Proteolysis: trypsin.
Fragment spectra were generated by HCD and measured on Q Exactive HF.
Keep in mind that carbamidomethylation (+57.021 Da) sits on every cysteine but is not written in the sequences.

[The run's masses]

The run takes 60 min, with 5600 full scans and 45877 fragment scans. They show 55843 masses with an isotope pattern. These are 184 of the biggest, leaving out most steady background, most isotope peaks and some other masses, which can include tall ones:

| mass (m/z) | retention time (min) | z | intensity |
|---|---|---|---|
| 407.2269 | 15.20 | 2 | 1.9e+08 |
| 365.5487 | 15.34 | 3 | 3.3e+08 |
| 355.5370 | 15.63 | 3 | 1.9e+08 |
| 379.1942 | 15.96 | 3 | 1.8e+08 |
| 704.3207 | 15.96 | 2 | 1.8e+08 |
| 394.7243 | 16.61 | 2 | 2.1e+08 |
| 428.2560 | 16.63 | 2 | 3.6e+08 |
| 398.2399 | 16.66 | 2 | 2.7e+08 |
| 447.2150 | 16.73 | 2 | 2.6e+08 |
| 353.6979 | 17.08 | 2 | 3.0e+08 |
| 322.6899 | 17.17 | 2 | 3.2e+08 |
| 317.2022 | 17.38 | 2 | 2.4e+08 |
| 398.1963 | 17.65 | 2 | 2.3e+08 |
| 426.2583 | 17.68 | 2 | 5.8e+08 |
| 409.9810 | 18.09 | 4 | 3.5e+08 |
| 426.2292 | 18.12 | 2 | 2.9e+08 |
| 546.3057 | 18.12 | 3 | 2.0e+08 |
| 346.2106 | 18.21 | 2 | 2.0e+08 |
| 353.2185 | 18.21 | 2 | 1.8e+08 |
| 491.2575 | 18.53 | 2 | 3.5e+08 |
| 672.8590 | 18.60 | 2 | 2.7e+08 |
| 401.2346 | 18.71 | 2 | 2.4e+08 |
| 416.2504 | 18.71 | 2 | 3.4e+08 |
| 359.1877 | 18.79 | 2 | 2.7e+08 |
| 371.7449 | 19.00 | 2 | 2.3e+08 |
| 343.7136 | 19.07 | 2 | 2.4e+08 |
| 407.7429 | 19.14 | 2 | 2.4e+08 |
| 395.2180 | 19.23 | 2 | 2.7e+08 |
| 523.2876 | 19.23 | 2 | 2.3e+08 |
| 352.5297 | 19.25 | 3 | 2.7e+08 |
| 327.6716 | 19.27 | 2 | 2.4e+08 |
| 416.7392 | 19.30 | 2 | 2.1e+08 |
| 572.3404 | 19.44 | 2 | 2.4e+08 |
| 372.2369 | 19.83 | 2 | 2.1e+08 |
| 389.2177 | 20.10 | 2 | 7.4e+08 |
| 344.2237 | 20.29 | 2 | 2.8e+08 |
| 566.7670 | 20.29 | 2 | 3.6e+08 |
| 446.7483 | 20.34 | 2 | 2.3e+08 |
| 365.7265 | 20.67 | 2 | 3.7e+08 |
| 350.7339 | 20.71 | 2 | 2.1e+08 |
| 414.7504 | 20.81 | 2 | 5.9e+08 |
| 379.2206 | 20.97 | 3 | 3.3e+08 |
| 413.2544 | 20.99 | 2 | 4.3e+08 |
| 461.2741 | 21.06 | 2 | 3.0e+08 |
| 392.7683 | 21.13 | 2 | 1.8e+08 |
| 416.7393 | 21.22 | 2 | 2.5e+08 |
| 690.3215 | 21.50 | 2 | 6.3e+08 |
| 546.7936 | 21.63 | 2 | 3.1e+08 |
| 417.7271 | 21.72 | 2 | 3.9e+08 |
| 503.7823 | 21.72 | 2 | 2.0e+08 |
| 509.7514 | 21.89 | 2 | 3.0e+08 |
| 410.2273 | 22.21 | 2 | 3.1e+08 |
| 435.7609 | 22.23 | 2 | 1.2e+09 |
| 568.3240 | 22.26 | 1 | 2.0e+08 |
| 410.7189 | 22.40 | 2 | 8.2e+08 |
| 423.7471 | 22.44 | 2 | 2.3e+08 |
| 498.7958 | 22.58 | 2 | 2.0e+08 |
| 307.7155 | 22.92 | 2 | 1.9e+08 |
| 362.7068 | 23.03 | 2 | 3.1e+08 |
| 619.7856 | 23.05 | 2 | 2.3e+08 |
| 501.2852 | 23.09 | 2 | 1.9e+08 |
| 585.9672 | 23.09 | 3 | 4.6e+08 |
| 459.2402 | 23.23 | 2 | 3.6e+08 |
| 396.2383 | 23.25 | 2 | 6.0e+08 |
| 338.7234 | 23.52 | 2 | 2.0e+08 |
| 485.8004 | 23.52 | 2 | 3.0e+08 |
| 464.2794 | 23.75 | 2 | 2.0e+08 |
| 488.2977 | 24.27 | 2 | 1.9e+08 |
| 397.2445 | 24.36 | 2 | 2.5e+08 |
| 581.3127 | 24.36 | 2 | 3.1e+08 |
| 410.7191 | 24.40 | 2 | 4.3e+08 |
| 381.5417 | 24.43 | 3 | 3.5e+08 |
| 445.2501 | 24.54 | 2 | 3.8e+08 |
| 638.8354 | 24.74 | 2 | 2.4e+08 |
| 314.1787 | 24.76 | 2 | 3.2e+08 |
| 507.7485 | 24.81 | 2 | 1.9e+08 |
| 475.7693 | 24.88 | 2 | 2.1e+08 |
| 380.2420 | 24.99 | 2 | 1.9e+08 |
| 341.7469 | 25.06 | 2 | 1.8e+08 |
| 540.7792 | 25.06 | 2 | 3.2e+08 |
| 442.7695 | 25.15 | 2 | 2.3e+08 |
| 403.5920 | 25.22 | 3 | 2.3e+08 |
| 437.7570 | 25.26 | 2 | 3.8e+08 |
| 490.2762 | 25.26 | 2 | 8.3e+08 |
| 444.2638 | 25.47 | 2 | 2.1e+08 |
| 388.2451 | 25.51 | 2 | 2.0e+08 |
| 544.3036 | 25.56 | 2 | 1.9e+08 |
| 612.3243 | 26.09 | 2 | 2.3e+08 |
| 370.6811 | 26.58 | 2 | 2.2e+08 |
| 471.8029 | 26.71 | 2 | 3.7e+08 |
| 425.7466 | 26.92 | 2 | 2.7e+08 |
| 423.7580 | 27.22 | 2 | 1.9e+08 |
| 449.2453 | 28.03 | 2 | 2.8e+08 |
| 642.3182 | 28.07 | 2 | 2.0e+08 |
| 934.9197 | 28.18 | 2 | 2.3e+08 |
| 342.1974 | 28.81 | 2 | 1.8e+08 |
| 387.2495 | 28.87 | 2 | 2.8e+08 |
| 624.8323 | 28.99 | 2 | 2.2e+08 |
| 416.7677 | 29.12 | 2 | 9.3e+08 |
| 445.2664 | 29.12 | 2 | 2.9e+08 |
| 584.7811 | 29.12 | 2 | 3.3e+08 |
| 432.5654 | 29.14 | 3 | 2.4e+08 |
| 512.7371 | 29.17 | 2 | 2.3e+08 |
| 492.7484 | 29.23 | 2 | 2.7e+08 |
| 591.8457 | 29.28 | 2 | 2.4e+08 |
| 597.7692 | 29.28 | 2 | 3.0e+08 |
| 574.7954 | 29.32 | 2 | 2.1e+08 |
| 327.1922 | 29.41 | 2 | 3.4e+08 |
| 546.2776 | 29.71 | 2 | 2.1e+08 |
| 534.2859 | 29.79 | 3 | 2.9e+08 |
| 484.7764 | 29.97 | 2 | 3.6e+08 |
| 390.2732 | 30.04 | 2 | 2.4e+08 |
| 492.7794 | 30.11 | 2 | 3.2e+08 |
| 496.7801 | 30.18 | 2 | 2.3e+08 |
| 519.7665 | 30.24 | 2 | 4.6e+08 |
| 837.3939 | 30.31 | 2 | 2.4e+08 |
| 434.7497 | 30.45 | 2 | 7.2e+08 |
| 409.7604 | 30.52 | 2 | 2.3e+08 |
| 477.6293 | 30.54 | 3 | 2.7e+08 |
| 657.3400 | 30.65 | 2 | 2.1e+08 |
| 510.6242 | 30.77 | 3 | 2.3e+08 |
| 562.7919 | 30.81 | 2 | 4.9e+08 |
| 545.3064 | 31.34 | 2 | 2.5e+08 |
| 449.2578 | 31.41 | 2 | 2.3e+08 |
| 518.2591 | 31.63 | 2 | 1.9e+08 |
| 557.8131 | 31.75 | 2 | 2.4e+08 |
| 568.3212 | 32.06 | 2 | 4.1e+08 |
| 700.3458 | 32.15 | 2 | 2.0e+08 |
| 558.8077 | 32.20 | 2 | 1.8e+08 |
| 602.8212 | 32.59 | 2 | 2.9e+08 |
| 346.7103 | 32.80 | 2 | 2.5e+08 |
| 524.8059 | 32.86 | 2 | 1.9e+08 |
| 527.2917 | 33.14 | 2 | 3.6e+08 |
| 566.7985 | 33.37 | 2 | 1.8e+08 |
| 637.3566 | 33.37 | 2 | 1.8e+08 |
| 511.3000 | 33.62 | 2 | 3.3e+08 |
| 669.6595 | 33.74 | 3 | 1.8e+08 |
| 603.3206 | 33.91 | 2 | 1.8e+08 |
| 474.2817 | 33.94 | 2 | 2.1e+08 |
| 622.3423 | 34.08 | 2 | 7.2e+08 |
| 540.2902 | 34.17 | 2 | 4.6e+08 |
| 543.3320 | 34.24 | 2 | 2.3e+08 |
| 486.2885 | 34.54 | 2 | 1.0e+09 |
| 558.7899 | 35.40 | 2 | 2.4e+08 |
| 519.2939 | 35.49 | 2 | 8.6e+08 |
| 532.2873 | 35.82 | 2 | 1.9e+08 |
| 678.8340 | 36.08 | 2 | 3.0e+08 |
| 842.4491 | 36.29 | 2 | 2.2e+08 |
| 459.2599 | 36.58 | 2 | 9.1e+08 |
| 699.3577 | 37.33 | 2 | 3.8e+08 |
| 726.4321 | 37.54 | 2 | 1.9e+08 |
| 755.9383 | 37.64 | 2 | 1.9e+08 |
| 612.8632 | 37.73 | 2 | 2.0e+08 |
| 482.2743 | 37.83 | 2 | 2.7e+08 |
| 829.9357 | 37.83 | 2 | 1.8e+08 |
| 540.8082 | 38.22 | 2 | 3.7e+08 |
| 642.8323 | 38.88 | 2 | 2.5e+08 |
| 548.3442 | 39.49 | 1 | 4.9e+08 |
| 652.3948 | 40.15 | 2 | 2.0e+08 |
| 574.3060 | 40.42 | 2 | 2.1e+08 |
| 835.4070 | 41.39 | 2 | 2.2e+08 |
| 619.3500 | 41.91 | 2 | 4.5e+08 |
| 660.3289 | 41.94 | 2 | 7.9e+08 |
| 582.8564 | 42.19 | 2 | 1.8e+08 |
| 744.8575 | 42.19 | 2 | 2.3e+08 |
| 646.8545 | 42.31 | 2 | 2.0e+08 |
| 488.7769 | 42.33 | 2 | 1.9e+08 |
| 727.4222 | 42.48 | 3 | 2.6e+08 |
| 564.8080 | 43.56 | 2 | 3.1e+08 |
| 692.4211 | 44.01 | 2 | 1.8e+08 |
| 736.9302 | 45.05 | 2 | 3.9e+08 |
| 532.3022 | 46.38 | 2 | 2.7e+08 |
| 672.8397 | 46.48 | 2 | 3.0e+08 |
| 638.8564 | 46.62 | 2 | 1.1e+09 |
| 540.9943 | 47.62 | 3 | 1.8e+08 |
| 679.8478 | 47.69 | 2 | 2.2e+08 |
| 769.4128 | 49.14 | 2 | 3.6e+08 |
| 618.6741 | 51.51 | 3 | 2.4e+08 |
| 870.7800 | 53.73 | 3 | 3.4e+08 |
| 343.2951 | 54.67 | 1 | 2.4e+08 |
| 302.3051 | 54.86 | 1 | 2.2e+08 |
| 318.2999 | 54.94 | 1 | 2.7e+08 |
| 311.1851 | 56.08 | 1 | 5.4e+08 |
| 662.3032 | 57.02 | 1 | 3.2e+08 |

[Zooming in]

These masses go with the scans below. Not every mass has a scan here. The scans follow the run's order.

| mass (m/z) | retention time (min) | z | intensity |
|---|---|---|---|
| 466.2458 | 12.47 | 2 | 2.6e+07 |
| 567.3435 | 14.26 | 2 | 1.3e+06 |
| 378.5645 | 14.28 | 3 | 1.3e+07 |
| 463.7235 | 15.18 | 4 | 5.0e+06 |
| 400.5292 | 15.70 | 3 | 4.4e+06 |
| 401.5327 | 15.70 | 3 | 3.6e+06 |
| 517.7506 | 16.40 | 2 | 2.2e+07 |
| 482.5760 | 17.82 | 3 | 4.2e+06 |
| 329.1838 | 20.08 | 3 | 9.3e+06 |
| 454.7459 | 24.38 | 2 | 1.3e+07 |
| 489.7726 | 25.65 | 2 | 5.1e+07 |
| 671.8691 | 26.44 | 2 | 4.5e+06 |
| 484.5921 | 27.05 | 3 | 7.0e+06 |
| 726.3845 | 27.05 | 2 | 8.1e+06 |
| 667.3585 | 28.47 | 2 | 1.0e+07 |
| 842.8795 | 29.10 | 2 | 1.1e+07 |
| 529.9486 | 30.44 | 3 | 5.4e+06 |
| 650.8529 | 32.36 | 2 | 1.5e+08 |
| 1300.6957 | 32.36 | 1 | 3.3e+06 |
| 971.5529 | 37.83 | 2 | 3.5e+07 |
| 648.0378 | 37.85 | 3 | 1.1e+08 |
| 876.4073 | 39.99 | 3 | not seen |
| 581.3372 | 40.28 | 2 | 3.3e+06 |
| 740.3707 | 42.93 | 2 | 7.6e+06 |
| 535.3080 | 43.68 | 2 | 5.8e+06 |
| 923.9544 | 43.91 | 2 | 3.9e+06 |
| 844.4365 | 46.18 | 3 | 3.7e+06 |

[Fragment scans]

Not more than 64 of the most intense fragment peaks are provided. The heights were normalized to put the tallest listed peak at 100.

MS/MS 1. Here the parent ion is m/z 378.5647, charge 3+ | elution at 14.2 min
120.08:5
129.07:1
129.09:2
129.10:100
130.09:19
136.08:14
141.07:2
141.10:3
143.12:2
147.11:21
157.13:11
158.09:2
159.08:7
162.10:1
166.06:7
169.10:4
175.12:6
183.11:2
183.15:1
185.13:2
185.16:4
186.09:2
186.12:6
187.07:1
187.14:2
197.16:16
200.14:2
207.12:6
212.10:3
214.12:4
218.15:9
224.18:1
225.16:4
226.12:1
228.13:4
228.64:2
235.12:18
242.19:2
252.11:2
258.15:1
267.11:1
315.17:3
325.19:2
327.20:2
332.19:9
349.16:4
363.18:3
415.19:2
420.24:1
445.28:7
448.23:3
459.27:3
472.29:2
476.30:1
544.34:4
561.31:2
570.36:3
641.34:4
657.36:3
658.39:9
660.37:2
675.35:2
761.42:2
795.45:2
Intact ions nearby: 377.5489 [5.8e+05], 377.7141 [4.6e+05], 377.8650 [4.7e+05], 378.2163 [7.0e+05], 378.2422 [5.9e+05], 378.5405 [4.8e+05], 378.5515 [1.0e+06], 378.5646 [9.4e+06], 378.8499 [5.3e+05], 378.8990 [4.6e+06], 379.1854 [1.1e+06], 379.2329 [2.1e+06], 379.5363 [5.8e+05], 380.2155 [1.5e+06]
Annotated peaks: y1 +K at 147.11 | y2 +A at 218.15 | y3 +N at 332.19 | y4 +L at 445.28 | y5 +V at 544.34 | y6 +N at 658.39 | y7 +H at 795.45 | b2 +KI at 242.19 | b4 +PH at 476.30 | y1-H2O at 129.10 | y1-NH3 at 130.09 | y2-H2O at 200.14 | y3-NH3 at 315.17 | b2-H2O at 224.18 | b2-NH3 at 225.16 | b4-NH3 at 459.27 | int NVL at 327.20 | int PHN at 349.16 | int PHNV at 448.23
Plausible peptides: {"KIPHNVLNAK": 0.99}

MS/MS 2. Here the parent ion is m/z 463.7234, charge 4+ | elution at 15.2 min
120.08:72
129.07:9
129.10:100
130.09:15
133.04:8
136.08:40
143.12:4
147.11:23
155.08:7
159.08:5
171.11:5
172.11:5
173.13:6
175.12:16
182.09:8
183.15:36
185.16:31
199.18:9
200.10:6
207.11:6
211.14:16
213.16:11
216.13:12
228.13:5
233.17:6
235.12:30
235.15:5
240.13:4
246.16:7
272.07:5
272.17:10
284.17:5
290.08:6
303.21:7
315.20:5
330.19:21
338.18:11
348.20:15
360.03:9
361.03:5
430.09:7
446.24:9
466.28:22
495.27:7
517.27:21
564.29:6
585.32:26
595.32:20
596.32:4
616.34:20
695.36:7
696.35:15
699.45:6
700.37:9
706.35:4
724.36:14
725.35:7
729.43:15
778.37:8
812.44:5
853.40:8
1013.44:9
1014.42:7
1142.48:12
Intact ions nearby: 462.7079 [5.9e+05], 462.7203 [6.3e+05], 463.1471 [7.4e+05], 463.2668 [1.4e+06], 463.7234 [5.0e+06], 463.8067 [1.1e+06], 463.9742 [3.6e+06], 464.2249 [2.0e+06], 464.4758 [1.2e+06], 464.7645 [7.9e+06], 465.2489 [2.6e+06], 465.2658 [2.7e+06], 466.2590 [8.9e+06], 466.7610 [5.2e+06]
Annotated peaks: y1 +K at 147.11 | y2 +R at 303.21 | y3 +Y at 466.28 | y4 +E at 595.32 | y5 +E at 724.36 | y6 +E at 853.40 | y7 +C at 1013.44 | y8 +E at 1142.48 | b2 +HP at 235.12 | b3 +L at 348.20 | b4 +F at 495.27 | y1-H2O at 129.10 | y1-NH3 at 130.09 | y5-H2O at 706.35 | b3-H2O at 330.19 | b5-H2O at 564.29 | imm F at 120.08 | imm C(cam) at 133.04 | imm Y at 136.08
Plausible peptides: {"HPLFSKECEEEYRK": 0.99}

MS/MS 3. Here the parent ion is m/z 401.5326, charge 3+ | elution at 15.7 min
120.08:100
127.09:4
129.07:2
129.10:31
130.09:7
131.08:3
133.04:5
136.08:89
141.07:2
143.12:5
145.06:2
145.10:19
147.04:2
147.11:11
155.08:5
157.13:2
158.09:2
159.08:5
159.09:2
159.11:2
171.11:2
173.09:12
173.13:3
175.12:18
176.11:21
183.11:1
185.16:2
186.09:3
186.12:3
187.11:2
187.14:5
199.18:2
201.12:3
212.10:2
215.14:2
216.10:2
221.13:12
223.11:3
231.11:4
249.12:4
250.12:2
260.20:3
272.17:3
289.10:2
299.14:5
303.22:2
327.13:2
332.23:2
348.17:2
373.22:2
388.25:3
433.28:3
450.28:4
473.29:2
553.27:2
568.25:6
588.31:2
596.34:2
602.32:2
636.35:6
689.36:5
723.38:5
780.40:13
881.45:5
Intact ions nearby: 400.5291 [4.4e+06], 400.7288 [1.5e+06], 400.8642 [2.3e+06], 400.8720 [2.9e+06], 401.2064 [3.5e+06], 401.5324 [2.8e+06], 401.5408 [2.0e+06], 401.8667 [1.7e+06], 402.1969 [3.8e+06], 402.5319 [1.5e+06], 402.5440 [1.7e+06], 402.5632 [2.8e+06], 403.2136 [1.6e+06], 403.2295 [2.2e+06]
Annotated peaks: y1 +K at 147.11 | y3 +GK at 332.23 | y4 +T at 433.28 | y5 +Y at 596.34 | b2 +YY at 327.13 | y1-H2O at 129.10 | y1-NH3 at 130.09 | a2 at 299.14 | imm Y at 136.08
Plausible peptides: {"YYNYYTGKK with an M+3 precursor": 0.70}

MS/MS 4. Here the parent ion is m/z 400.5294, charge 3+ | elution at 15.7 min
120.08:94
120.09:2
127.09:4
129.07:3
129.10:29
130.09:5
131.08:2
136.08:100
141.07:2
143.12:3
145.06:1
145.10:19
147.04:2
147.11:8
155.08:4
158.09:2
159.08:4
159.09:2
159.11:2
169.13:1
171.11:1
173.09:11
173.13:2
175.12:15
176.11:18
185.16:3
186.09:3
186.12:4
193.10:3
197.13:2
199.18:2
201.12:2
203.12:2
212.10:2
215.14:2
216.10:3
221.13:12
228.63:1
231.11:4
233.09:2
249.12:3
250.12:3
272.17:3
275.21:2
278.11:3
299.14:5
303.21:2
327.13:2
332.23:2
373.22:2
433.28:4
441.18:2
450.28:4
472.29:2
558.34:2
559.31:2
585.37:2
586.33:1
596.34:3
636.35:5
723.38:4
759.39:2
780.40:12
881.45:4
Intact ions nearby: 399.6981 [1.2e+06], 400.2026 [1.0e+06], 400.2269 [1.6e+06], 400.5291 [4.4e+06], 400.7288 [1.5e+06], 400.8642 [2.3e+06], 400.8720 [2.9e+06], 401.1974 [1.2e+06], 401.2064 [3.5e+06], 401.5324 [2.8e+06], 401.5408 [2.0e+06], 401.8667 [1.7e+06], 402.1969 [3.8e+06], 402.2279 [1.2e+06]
Annotated peaks: y1 +K at 147.11 | y2 +K at 275.21 | y3 +G at 332.23 | y4 +T at 433.28 | y5 +Y at 596.34 | y6 +Y at 759.39 | b2 +YY at 327.13 | b3 +N at 441.18 | y1-H2O at 129.10 | y1-NH3 at 130.09 | a2 at 299.14 | imm Y at 136.08
Plausible peptides: {"YYNYYTGKK": 0.99}
Further peaks fit a co-eluting peptide: FTATGSGEFKR (3+), giving y1 at 175.12 | b2 at 249.12 | y2 at 303.21 | y3 at 450.28 | y5 at 636.35 | y6 at 723.38 | y7 at 780.40 | y8 at 881.45

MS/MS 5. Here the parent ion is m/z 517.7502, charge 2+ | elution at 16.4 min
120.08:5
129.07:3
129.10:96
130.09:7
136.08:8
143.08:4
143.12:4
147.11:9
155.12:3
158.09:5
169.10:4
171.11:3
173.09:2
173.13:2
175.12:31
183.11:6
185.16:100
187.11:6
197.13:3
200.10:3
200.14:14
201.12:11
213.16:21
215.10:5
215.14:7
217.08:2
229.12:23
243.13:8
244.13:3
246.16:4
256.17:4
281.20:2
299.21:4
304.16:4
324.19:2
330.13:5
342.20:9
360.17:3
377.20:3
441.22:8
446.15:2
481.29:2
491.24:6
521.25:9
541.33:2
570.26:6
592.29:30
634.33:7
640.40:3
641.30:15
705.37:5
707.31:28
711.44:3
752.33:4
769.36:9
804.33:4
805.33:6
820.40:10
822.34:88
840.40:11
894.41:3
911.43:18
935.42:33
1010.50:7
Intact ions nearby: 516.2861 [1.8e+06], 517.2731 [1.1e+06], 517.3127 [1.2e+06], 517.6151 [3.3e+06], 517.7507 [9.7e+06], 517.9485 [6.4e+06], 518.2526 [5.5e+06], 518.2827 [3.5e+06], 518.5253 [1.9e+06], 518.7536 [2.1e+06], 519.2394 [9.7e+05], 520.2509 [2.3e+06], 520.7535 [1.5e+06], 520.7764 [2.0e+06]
Annotated peaks: y1 +R at 175.12 | y2 +A at 246.16 | y3 +M at 377.20 | y4 +N at 491.24 | y5 +T at 592.29 | y6 +D at 707.31 | y7 +D at 822.34 | y8 +L at 935.42 | b2 +VL at 213.16 | y1-NH3 at 158.09 | y3-NH3 at 360.17 | y7-H2O at 804.33 | a2 at 185.16 | int LD-CO at 201.12 | int DT at 217.08 | int LD at 229.12
Plausible peptides: {"VLDDTNMAR": 0.99}

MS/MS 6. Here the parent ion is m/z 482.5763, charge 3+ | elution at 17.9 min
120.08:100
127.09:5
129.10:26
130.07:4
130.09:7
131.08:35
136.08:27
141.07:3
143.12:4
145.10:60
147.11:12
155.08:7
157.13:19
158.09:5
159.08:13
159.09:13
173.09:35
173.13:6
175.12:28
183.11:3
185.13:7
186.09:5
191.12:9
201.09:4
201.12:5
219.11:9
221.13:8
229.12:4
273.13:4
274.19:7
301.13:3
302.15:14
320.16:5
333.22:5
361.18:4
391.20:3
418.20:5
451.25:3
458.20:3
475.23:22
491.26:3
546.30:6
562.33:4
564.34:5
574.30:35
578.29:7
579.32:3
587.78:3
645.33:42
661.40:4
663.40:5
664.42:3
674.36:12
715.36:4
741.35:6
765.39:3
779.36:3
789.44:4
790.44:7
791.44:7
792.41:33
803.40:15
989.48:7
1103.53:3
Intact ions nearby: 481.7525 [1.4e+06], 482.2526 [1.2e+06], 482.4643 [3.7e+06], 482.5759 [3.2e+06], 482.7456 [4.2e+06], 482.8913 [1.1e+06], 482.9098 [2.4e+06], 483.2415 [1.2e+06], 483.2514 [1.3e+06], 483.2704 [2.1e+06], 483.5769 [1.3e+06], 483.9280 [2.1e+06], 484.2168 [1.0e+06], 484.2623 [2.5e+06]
Annotated peaks: y1 +R at 175.12 | y3 +NE at 418.20 | y4 +K at 546.30 | y5 +Q at 674.36 | y6 +E at 803.40 | y7 +W at 989.48 | y8 +N at 1103.53 | y9 2+ +A at 587.78 | b2 +SA at 159.08 | y1-NH3 at 158.09 | b2-H2O at 141.07 | a2 at 131.08 | imm W at 159.09
Plausible peptides: {"SAIANWEQKNER": 0.99}

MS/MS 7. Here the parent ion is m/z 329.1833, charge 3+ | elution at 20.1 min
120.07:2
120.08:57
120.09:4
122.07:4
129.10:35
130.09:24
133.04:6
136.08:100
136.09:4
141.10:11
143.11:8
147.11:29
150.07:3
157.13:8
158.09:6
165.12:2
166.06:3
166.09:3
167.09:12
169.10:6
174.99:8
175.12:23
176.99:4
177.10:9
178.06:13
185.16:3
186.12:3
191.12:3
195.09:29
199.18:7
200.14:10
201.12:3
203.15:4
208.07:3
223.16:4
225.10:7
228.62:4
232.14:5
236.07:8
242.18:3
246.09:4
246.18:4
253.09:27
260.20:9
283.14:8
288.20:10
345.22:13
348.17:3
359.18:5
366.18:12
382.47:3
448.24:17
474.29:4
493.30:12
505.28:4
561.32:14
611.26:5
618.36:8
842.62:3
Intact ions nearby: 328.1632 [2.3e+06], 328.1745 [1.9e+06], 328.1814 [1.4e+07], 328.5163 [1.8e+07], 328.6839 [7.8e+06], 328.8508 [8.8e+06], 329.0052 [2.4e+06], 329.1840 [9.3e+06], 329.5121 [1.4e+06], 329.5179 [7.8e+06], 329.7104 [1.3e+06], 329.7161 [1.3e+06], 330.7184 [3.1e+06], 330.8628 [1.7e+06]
Annotated peaks: nothing assigned
Plausible peptides: unknown

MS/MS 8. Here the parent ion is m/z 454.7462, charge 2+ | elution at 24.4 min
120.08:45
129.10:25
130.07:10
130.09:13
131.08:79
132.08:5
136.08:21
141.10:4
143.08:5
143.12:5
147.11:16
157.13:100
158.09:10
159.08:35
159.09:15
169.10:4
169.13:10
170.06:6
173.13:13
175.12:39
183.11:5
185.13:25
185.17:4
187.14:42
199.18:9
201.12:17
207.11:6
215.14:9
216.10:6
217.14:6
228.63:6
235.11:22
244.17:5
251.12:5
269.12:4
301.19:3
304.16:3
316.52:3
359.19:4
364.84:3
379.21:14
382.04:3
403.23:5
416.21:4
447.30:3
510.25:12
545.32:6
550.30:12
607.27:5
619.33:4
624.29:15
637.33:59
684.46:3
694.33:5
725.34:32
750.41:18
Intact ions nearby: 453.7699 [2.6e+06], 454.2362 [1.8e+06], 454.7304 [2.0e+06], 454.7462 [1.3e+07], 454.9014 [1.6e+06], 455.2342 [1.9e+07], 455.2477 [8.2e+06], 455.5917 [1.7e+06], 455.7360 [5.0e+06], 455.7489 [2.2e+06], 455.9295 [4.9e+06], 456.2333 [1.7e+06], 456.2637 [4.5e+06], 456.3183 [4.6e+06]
Annotated peaks: y1 +R at 175.12 | y2 +E at 304.16 | y3 +V at 403.23 | y4 +F at 550.30 | y5 +S at 637.33 | y6 +I at 750.41 | b2 +SA at 159.08 | b4 +IS at 359.19 | y1-NH3 at 158.09 | a2 at 131.08 | a3 at 244.17 | imm F at 120.08
Plausible peptides: {"SAISFVER": 0.99}
Further peaks fit a co-eluting peptide: ALTNMGFR (2+), giving b2 at 185.13 | y3 at 379.21 | y4 at 510.25 | y5 at 624.29 | y6 at 725.34

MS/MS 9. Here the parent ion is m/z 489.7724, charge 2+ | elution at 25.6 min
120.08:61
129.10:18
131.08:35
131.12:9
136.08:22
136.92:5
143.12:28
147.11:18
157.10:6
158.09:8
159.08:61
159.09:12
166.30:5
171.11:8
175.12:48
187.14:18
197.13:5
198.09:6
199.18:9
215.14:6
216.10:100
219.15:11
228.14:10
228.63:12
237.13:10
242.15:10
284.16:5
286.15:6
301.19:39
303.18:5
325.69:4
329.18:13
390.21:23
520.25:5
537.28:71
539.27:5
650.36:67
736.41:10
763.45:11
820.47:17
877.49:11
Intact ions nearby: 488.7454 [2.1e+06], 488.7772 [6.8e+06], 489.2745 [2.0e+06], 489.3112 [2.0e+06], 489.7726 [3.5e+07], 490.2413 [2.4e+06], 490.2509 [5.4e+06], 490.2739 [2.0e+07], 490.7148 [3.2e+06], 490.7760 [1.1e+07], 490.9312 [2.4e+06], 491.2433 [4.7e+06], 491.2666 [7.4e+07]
Annotated peaks: y1 +R at 175.12 | y2 +Q at 303.18 | y3 +S at 390.21 | y4 +F at 537.28 | y5 +I at 650.36 | y5 2+ at 325.69 | y6 +L at 763.45 | y7 +G at 820.47 | y8 +G at 877.49 | b2 +TG at 159.08 | b3 +G at 216.10 | b4 +L at 329.18 | y1-NH3 at 158.09 | y2-NH3 at 286.15 | y4-NH3 at 520.25 | b3-H2O at 198.09 | a2 at 131.08 | a4 at 301.19 | int GL-CO at 143.12 | int GL at 171.11 | int GGL at 228.14 | imm F at 120.08
Plausible peptides: {"TGGLIFSQR": 0.99}

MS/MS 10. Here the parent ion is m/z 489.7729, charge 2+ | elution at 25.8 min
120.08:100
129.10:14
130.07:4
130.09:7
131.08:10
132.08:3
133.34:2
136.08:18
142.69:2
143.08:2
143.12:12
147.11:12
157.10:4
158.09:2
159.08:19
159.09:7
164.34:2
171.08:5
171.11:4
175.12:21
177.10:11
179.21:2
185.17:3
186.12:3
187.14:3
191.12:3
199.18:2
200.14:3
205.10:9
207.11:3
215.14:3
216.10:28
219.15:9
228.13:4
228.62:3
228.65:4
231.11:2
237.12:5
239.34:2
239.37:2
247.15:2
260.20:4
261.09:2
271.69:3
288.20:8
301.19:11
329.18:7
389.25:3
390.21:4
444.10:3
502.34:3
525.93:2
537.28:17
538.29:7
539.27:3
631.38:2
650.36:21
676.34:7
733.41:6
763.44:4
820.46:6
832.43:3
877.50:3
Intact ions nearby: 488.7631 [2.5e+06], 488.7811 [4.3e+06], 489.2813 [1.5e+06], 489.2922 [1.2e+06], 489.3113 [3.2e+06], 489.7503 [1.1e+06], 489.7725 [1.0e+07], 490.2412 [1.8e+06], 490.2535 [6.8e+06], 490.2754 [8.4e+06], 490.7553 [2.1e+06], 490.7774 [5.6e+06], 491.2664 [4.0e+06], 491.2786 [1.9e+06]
Same precursor as scan 9 and at about the same time. Shared peaks include scan 9's b4, y1, y3, y4, y5, y6, y7 and y8.
Annotated peaks: y1 +R at 175.12 | y3 +SQ at 390.21 | y4 +F at 537.28 | y5 +I at 650.36 | y6 +L at 763.44 | y7 +G at 820.46 | y8 +G at 877.50 | b2 +TG at 159.08 | b3 +G at 216.10 | b4 +L at 329.18 | y1-NH3 at 158.09 | a2 at 131.08 | int GL-CO at 143.12 | int GL at 171.11 | int GGL at 228.13 | imm F at 120.08 | a2 iso1 at 132.08
Plausible peptides: {"TGGLIFSQR": 0.99}

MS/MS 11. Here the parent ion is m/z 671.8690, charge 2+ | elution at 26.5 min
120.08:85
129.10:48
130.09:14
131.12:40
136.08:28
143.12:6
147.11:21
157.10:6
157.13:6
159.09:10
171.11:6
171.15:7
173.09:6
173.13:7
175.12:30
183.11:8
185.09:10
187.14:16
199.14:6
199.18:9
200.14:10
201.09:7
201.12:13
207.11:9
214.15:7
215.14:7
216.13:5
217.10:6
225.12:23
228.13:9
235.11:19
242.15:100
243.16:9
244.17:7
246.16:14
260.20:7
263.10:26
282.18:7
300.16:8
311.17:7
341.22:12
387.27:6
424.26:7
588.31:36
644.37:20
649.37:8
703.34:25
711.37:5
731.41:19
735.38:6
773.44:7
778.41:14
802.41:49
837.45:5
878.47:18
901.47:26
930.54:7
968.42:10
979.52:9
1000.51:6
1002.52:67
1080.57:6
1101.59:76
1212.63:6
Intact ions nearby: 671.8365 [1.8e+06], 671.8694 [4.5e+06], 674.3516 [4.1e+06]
Annotated peaks: y1 +R at 175.12 | y2 +A at 246.16 | y5 +VNE at 588.31 | y6 +D at 703.34 | y7 +V at 802.41 | y8 +V at 901.47 | y9 +T at 1002.52 | y10 +V at 1101.59 | b2 +IQ at 242.15 | b3 +V at 341.22 | y11-NH3 at 1212.63 | b2-NH3 at 225.12 | b4-H2O at 424.26 | b10-NH3 at 1080.57 | a2 at 214.15 | int VV-CO at 171.15 | int EA-CO at 173.09 | int VT-CO at 173.13 | int VT-H2O at 183.11 | int VV at 199.14 | int QV-CO at 200.14 | int EA at 201.09 | int VT at 201.12 | int QV at 228.13
Plausible peptides: {"IQVTVVDVNEAR": 0.99}

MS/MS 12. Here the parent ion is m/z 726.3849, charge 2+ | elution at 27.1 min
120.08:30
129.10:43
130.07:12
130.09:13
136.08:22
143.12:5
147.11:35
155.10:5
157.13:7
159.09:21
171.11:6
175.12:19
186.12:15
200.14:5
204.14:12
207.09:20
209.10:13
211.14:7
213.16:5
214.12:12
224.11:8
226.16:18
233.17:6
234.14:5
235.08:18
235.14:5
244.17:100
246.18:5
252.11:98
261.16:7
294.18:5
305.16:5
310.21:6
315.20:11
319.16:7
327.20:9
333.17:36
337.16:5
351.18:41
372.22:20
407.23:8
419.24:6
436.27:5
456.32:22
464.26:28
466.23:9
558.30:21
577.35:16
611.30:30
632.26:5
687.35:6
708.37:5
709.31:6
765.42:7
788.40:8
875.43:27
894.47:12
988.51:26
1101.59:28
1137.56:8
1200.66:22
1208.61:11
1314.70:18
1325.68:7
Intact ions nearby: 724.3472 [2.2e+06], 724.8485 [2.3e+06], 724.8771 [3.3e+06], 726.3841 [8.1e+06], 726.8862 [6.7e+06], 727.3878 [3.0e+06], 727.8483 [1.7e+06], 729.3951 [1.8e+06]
Annotated peaks: y1 +K at 147.11 | y2 +P at 244.17 | y3 +A at 315.20 | y4 +G at 372.22 | y5 +W at 558.30 | y6 +E at 687.35 | y7 +T at 788.40 | y8 +S at 875.43 | y9 +I at 988.51 | y10 +L at 1101.59 | y11 +V at 1200.66 | y12 +N at 1314.70 | b2 +HN at 252.11 | b3 +V at 351.18 | b4 +L at 464.26 | b5 +I at 577.35 | b7 +ST at 765.42 | b8 +E at 894.47 | b10 +WG at 1137.56 | b11 +A at 1208.61 | y1-H2O at 129.10 | y1-NH3 at 130.09 | y2-H2O at 226.16 | b2-NH3 at 235.08 | b3-H2O at 333.17 | a2 at 224.11 | a4 at 436.27 | int NV-CO at 186.12 | int VL at 213.16 | int NV at 214.12 | int NVL at 327.20 | imm W at 159.09
Plausible peptides: {"HNVLISTEWGAPK": 0.99}

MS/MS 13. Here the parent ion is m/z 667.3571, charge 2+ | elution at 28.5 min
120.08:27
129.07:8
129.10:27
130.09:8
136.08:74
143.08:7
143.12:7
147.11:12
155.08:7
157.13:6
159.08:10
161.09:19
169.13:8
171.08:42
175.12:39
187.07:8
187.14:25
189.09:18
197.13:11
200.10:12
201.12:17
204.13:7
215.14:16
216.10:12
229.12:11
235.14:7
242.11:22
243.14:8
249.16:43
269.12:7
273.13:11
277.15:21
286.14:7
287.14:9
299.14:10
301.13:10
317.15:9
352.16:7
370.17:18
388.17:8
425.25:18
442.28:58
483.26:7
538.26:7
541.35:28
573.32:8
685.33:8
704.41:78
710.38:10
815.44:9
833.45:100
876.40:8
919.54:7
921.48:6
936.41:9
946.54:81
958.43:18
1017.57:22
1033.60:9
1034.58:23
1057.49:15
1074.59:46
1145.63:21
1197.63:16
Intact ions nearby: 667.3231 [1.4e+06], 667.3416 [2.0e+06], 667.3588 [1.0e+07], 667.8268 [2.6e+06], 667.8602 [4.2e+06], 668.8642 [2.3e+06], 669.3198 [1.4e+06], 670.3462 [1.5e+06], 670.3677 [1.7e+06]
Annotated peaks: y1 +R at 175.12 | y4 +PVA at 442.28 | y5 +V at 541.35 | y6 +Y at 704.41 | y7 +E at 833.45 | y8 +L at 946.54 | y9 +A at 1017.57 | y10 +G at 1074.59 | y11 +A at 1145.63 | y11 2+ at 573.32 | b2 +TS at 189.09 | b4 +AG at 317.15 | y4-NH3 at 425.25 | y7-H2O at 815.44 | b2-H2O at 171.08 | b3-H2O at 242.11 | b4-H2O at 299.14 | b5-H2O at 370.17 | b6-H2O at 483.26 | a2 at 161.09 | int AG at 129.07 | int SA at 159.08 | int VP-CO at 169.13 | int VP at 197.13 | int AGA at 200.10 | int LE-CO at 215.14 | int SAG at 216.10 | int LE at 243.14 | int SAGA at 287.14 | imm Y at 136.08
Plausible peptides: {"TSAGALEYVPVAR": 0.99}

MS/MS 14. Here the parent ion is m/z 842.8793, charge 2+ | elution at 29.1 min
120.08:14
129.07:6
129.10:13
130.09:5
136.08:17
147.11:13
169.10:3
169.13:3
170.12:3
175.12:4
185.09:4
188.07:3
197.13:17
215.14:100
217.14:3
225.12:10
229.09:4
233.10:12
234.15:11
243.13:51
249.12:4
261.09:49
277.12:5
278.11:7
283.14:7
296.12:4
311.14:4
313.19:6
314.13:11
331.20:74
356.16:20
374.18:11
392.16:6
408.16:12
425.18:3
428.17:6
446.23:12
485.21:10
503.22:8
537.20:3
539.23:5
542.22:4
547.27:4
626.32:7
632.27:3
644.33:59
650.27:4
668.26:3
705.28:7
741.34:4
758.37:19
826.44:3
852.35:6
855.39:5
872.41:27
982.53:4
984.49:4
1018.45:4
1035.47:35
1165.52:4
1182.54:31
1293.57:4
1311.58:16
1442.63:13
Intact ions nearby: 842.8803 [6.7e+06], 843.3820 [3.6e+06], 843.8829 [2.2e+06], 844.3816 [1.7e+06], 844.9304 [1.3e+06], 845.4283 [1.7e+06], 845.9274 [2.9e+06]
Annotated peaks: y1 +K at 147.11 | y2 +S at 234.15 | y3 +P at 331.20 | y4 +D at 446.23 | y5 +T at 547.27 | y6 +P at 644.33 | y7 +N at 758.37 | y8 +N at 872.41 | y9 +Y at 1035.47 | y10 +F at 1182.54 | y11 +E at 1311.58 | y12 +M at 1442.63 | b2 +EI at 243.13 | b3 +M at 374.18 | b4 +E at 503.22 | y1-H2O at 129.10 | y1-NH3 at 130.09 | y3-H2O at 313.19 | y6-H2O at 626.32 | y7-NH3 at 741.34 | y8-NH3 at 855.39 | y9-NH3 at 1018.45 | y10-NH3 at 1165.52 | y11-H2O at 1293.57 | b2-H2O at 225.12 | b3-H2O at 356.16 | b4-H2O at 485.21 | b5-H2O at 632.27 | a2 at 215.14 | int PS at 185.09 | int NN at 229.09 | int ME-CO at 233.10 | int EF-CO at 249.12 | int ME at 261.09 | int EF at 277.12 | int YN at 278.11 | int FY-CO at 283.14 | int PTD-H2O at 296.12 | int FY at 311.14 | int PTD at 314.13 | int YNN at 392.16 | int MEF at 408.16 | int FYN at 425.18 | int FYNN at 539.23 | imm F at 120.08 | imm Y at 136.08
Plausible peptides: {"EIMEFYNNPTDPSK": 0.99}

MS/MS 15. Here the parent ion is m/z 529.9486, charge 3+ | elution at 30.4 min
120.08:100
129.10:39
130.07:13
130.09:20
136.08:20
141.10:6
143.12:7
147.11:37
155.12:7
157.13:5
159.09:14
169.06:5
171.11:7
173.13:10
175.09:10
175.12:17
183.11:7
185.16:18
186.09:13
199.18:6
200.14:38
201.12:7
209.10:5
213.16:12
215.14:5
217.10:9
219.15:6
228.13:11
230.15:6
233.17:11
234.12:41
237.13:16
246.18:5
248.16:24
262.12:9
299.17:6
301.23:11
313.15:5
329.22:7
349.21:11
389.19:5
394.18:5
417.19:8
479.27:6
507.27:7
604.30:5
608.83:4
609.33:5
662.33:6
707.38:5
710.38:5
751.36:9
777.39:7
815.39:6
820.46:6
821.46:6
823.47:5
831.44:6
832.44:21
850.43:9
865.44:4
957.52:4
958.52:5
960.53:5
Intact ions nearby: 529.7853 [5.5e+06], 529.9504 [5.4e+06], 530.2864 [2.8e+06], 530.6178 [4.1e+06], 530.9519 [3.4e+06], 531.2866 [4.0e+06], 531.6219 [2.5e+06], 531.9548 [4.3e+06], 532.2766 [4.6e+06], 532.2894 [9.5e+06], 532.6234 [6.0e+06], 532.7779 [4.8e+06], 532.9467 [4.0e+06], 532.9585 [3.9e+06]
Annotated peaks: y1 +K at 147.11 | y2 +T at 248.16 | y3 +T at 349.21 | y6 +NML at 707.38 | y7 +L at 820.46 | y8 +H at 957.52 | b2 +NF at 262.12 | y1-H2O at 129.10 | y1-NH3 at 130.09 | y2-H2O at 230.15 | b12-NH3 2+ at 662.33 | a2 at 234.12 | int IGQ at 299.17 | int GQAH at 394.18 | imm F at 120.08 | y7 iso1 at 821.46 | y8 iso1 at 958.52
Plausible peptides: {"NFIGQAHLNMLTTK": 0.99}

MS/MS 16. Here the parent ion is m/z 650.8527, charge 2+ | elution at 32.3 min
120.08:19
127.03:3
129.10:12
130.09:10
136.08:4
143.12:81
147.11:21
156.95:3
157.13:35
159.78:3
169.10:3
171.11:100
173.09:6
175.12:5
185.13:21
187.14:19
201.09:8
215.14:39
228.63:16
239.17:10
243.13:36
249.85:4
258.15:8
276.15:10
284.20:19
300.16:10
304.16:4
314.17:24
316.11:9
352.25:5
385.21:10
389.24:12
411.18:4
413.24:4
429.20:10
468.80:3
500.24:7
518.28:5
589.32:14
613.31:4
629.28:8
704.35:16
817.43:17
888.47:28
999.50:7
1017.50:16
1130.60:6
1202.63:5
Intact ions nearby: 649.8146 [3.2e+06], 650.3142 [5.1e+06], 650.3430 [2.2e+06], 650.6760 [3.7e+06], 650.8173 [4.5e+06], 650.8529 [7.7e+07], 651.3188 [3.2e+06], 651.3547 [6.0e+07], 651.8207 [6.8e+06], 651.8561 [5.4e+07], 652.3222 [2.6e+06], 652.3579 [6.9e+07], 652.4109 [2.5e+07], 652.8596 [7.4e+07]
Annotated peaks: y1 +K at 147.11 | y2 +E at 276.15 | y3 +L at 389.24 | y4 +E at 518.28 | y5 +A at 589.32 | y6 +D at 704.35 | y7 +I at 817.43 | y8 +A at 888.47 | y9 +E at 1017.50 | y10 +L at 1130.60 | b2 +VA at 171.11 | b3 +L at 284.20 | b4 +E at 413.24 | y1-H2O at 129.10 | y1-NH3 at 130.09 | y2-H2O at 258.15 | y9-H2O at 999.50 | a2 at 143.12 | int AL-CO at 157.13 | int EA-CO at 173.09 | int AL at 185.13 | int EA at 201.09 | int LE-CO at 215.14 | int LE at 243.13 | int AID at 300.16 | int ALE at 314.17 | int DAE at 316.11 | int ALEA at 385.21 | int EAID at 429.20
Plausible peptides: {"VALEAIDAELEK": 0.99}

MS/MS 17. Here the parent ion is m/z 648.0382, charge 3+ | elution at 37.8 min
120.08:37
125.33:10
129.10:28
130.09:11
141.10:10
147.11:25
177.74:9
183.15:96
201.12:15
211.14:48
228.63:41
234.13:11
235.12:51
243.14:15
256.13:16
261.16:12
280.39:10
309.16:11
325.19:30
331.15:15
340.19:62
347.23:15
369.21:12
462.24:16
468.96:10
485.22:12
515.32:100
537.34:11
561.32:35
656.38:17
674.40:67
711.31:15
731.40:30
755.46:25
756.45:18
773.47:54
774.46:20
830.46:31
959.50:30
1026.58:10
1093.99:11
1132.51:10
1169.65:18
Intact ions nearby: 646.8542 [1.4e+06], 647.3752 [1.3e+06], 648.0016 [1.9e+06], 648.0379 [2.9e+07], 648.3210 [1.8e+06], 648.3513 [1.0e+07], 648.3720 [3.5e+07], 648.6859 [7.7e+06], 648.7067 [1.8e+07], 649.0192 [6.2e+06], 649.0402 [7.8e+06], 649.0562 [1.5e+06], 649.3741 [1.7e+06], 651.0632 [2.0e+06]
Annotated peaks: y1 +K at 147.11 | y3 +SI at 347.23 | y5 +PA at 515.32 | y7 +TD at 731.40 | y8 +V at 830.46 | y9 +E at 959.50 | y11 +PL at 1169.65 | b2 +HP at 235.12 | b4 +NL at 462.24 | b5 +V at 561.32 | b6 +I at 674.40 | b7 +V at 773.47 | y1-H2O at 129.10 | y1-NH3 at 130.09 | y4-NH3 2+ at 201.12 | b3-H2O at 331.15 | b6-H2O at 656.38 | b7-H2O at 755.46 | b7-NH3 at 756.45 | int PL-CO at 183.15 | int PL at 211.14 | int LE at 243.14 | int PAS at 256.13 | int PNL at 325.19 | int PLE at 340.19 | int PASI at 369.21 | int PNLVI at 537.34
Plausible peptides: {"HPNLVIVPLEVTDPASIK": 0.99}

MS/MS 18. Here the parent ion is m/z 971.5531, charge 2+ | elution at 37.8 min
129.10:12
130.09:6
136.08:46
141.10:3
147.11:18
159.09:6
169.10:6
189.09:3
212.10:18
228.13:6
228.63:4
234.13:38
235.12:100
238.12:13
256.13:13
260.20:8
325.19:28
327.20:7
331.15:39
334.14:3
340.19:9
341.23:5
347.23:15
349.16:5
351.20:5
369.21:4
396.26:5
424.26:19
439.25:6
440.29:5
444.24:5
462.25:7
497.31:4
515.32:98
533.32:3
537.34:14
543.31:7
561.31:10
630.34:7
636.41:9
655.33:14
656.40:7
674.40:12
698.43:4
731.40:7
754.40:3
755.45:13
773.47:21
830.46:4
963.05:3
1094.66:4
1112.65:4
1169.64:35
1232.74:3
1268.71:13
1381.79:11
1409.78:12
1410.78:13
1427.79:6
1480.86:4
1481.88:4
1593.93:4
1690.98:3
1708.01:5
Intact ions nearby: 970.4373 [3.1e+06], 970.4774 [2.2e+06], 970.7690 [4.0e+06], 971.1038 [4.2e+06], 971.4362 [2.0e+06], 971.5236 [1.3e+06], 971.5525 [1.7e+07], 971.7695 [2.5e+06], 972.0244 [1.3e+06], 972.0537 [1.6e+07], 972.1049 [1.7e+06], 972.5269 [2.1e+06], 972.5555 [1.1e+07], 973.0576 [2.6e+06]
Same neutral mass as scan 17, in a different charge state and at about the same time. The peaks in common include scan 17's b6, b7, y1, y3, y5, y7, y8 and y11.
Annotated peaks: y1 +K at 147.11 | y2 +I at 260.20 | y3 +S at 347.23 | y5 +PA at 515.32 | y6 +D at 630.34 | y7 +T at 731.40 | y8 +V at 830.46 | y11 +PLE at 1169.64 | y12 +V at 1268.71 | y13 +I at 1381.79 | y14 +V at 1480.86 | y15 +L at 1593.93 | b2 +HP at 235.12 | b3 +N at 349.16 | b4 +L at 462.25 | b5 +V at 561.31 | b6 +I at 674.40 | b7 +V at 773.47 | b10 +PLE at 1112.65 | b13 +VTD at 1427.79 | y1-H2O at 129.10 | y1-NH3 at 130.09 | y5-H2O at 497.31 | b3-H2O at 331.15 | b4-H2O at 444.24 | b5-H2O at 543.31 | b7-H2O at 755.45 | b13-H2O at 1409.78 | b13-NH3 at 1410.78 | a5 at 533.32 | int PA-CO at 141.10 | int PA at 169.10 | int PN at 212.10 | int NL at 228.13 | int PAS-H2O at 238.12 | int PAS at 256.13 | int PNL at 325.19 | int NLV at 327.20 | int PLE at 340.19 | int PASI at 369.21 | int PNLV at 424.26 | int VPLE at 439.25 | int NLVI at 440.29 | int PNLVI at 537.34 | int PNLVIV at 636.41 | int PLEVTD at 655.33
Plausible peptides: {"HPNLVIVPLEVTDPASIK": 0.99}

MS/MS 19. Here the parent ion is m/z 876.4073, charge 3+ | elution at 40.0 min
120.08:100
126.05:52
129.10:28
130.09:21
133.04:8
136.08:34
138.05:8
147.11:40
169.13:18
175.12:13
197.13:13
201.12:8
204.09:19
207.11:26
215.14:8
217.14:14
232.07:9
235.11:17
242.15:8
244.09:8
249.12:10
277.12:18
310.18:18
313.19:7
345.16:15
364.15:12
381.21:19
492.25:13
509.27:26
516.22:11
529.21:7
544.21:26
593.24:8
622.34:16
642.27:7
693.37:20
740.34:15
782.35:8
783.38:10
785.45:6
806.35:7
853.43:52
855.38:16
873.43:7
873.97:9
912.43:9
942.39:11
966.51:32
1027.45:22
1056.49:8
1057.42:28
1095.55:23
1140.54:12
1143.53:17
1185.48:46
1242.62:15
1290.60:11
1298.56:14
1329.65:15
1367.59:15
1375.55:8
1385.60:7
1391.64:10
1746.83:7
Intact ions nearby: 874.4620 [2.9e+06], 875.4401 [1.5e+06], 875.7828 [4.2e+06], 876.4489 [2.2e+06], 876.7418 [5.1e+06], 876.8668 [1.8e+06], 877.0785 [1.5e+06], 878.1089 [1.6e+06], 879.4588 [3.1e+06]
Annotated peaks: y1 +K at 147.11 | y2 +Y at 310.18 | y3 +A at 381.21 | y4 +Q at 509.27 | y7 +CAI at 853.43 | y8 +I at 966.51 | y9 +E at 1095.55 | y10 +F at 1242.62 | y11 +S at 1329.65 | b5 at 544.21 | b7 +PV at 740.34 | b9 +DS at 942.39 | b10 +D at 1057.42 | b10 2+ at 529.21 | b11 +Q at 1185.48 | b11 2+ at 593.24 | b12 +L at 1298.56 | b13 +S at 1385.60 | y1-H2O at 129.10 | y1-NH3 at 130.09 | y4-NH3 at 492.25 | b13-H2O at 1367.59 | a5 at 516.22 | int PV-CO at 169.13 | int PV at 197.13 | int LS at 201.12 | int SF-CO at 207.11 | int CA at 232.07 | int SF at 235.11 | int QL at 242.15 | int DQ at 244.09 | int FE-CO at 249.12 | int FE at 277.12 | int AIQ at 313.19 | int ICA at 345.16 | int SFE at 364.15 | int PVDSDQ at 642.27 | imm F at 120.08 | imm C(cam) at 133.04 | imm Y at 136.08
Plausible peptides: {"DGSFHPVDSDQLSFEICAIQAYK": 0.99}

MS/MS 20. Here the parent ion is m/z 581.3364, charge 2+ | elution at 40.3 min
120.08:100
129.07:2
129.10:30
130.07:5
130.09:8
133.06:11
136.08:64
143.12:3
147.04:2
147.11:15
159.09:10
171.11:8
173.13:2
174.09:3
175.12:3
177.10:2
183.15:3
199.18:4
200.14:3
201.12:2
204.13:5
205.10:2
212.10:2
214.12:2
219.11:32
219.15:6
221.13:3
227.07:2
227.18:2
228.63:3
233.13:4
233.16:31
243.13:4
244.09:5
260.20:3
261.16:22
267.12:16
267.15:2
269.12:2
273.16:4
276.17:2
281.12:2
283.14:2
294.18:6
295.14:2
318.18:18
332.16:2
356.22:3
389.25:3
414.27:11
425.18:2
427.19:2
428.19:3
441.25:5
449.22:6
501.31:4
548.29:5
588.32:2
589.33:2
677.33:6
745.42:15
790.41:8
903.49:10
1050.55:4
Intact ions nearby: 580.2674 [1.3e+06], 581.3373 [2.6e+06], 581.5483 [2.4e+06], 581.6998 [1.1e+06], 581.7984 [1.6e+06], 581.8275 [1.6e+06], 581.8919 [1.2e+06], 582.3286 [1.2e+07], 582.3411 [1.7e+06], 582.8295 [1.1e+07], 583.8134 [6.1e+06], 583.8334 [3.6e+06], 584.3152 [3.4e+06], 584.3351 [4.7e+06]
Annotated peaks: y1 +K at 147.11 | y2 +G at 204.13 | y4 +PL at 414.27 | y5 +S at 501.31 | y7 +PF at 745.42 | b2 +IG at 171.11 | b3 +F at 318.18 | y1-H2O at 129.10 | y1-NH3 at 130.09 | a2 at 143.12 | int PFS at 332.16 | imm F at 120.08
Plausible peptides: {"IGFVPFSPLGK": 0.99}
Further peaks fit a co-eluting peptide: IFILEVMGNK (2+), giving b2 at 261.16 | y4 at 449.22 | y5 at 548.29 | y6 at 677.33 | y7 at 790.41 | b8 at 903.49

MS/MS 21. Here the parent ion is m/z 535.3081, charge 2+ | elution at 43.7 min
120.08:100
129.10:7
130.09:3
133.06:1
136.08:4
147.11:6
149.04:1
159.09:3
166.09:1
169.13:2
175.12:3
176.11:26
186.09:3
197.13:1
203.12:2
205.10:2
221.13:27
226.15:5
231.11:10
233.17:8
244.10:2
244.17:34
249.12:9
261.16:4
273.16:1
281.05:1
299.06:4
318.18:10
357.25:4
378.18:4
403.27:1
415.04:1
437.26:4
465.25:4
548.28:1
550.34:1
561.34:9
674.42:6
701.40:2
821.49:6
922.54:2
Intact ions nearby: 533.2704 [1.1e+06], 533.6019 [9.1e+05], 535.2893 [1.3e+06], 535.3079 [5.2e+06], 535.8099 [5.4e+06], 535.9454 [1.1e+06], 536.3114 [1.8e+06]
Annotated peaks: y1 +K at 147.11 | y2 +P at 244.17 | y3 +L at 357.25 | y5 +GF at 561.34 | y6 +I at 674.42 | y7 +F at 821.49 | y8 +T at 922.54 | b2 +FT at 249.12 | y1-H2O at 129.10 | y1-NH3 at 130.09 | y2-H2O at 226.15 | b2-H2O at 231.11 | b3-H2O at 378.18 | b5-H2O at 548.28 | a2 at 221.13 | int GF at 205.10 | int FI-CO at 233.17 | int FI at 261.16 | int FIG at 318.18 | int FIGF at 465.25 | imm F at 120.08
Plausible peptides: {"FTFIGFLPK": 0.99}

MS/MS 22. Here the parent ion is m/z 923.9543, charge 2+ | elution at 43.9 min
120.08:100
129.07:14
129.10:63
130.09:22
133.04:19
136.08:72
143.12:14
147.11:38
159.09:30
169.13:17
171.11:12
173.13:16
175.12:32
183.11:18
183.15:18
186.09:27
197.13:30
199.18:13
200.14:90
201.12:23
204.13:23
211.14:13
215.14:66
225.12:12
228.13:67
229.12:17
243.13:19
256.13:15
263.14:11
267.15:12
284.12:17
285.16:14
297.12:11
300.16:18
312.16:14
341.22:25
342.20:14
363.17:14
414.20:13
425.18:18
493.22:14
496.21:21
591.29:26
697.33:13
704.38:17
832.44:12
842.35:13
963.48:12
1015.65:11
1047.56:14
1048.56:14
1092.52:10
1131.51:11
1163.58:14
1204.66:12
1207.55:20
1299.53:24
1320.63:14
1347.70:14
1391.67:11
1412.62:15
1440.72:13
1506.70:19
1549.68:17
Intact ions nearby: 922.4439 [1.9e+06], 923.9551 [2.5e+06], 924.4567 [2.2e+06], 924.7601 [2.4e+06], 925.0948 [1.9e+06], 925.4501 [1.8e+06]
Annotated peaks: y1 +K at 147.11 | y2 +G at 204.13 | y6 at 704.38 | y7 +Q at 832.44 | y8 +M at 963.48 | y9 +E at 1092.52 | y10 +D at 1207.55 | y11 +L at 1320.63 | y12 +A at 1391.67 | y13 +D at 1506.70 | b2 +NL at 228.13 | b3 +I at 341.22 | y1-H2O at 129.10 | y1-NH3 at 130.09 | a2 at 200.14 | int NIG at 285.16 | int IDA at 300.16 | int LID at 342.20 | imm C(cam) at 133.04
Plausible peptides: {"NLIDALDEMQICNIGK": 0.99}

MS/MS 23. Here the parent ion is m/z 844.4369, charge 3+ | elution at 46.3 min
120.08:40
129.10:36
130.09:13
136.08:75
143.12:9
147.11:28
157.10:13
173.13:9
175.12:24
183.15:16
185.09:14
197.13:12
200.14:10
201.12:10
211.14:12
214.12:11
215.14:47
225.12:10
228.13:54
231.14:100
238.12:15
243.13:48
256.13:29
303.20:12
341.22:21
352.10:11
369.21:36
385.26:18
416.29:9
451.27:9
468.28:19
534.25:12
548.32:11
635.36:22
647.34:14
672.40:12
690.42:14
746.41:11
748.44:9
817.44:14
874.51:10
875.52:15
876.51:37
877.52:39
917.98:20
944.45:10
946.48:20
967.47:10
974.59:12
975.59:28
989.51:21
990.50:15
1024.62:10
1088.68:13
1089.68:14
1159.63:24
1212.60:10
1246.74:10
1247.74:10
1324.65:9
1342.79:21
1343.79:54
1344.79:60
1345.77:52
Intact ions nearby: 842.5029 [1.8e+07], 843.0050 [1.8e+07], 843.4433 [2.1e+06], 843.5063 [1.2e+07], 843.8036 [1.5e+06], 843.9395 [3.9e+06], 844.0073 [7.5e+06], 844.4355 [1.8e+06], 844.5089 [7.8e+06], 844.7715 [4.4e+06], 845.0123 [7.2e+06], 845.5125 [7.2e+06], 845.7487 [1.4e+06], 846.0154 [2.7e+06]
Annotated peaks: y1 +K at 147.11 | y5 at 534.25 | y6 +L at 647.34 | y7 +V at 746.41 | y8 +A at 817.44 | y9 +E at 946.48 | b2 +EI at 243.13 | y1-H2O at 129.10 | y1-NH3 at 130.09 | y2-H2O at 200.14 | y2-NH3 at 201.12 | b2-H2O at 225.12 | a2 at 215.14 | imm Y at 136.08
Plausible peptides: {"EIIPANTPLTEEYIEAVLNSDAK with an M+1 precursor": 0.90}

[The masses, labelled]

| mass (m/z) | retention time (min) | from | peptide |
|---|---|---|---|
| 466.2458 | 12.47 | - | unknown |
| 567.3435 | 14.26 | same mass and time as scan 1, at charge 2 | KIPHNVLNAK |
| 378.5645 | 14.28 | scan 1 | KIPHNVLNAK |
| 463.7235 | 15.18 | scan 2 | HPLFSKECEEEYRK |
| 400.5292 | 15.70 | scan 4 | YYNYYTGKK |
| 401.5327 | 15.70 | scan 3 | YYNYYTGKK with an M+3 precursor (uncertain) |
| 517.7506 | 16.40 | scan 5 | VLDDTNMAR |
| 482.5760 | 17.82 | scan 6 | SAIANWEQKNER |
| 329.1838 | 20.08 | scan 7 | unknown |
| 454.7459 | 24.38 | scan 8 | SAISFVER |
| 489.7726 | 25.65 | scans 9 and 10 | TGGLIFSQR |
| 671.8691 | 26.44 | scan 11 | IQVTVVDVNEAR |
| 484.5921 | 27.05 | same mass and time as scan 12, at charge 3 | HNVLISTEWGAPK |
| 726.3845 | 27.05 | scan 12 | HNVLISTEWGAPK |
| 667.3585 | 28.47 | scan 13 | TSAGALEYVPVAR |
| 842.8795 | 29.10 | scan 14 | EIMEFYNNPTDPSK |
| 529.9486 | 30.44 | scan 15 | NFIGQAHLNMLTTK |
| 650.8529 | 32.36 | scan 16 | VALEAIDAELEK |
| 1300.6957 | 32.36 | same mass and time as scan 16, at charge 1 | VALEAIDAELEK |
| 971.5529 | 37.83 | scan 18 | HPNLVIVPLEVTDPASIK |
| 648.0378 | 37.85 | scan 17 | HPNLVIVPLEVTDPASIK |
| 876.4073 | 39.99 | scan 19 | DGSFHPVDSDQLSFEICAIQAYK |
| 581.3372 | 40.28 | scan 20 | IGFVPFSPLGK |
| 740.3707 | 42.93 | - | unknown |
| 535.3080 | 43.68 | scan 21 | FTFIGFLPK |
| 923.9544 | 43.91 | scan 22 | NLIDALDEMQICNIGK |
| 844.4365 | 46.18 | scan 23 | EIIPANTPLTEEYIEAVLNSDAK with an M+1 precursor |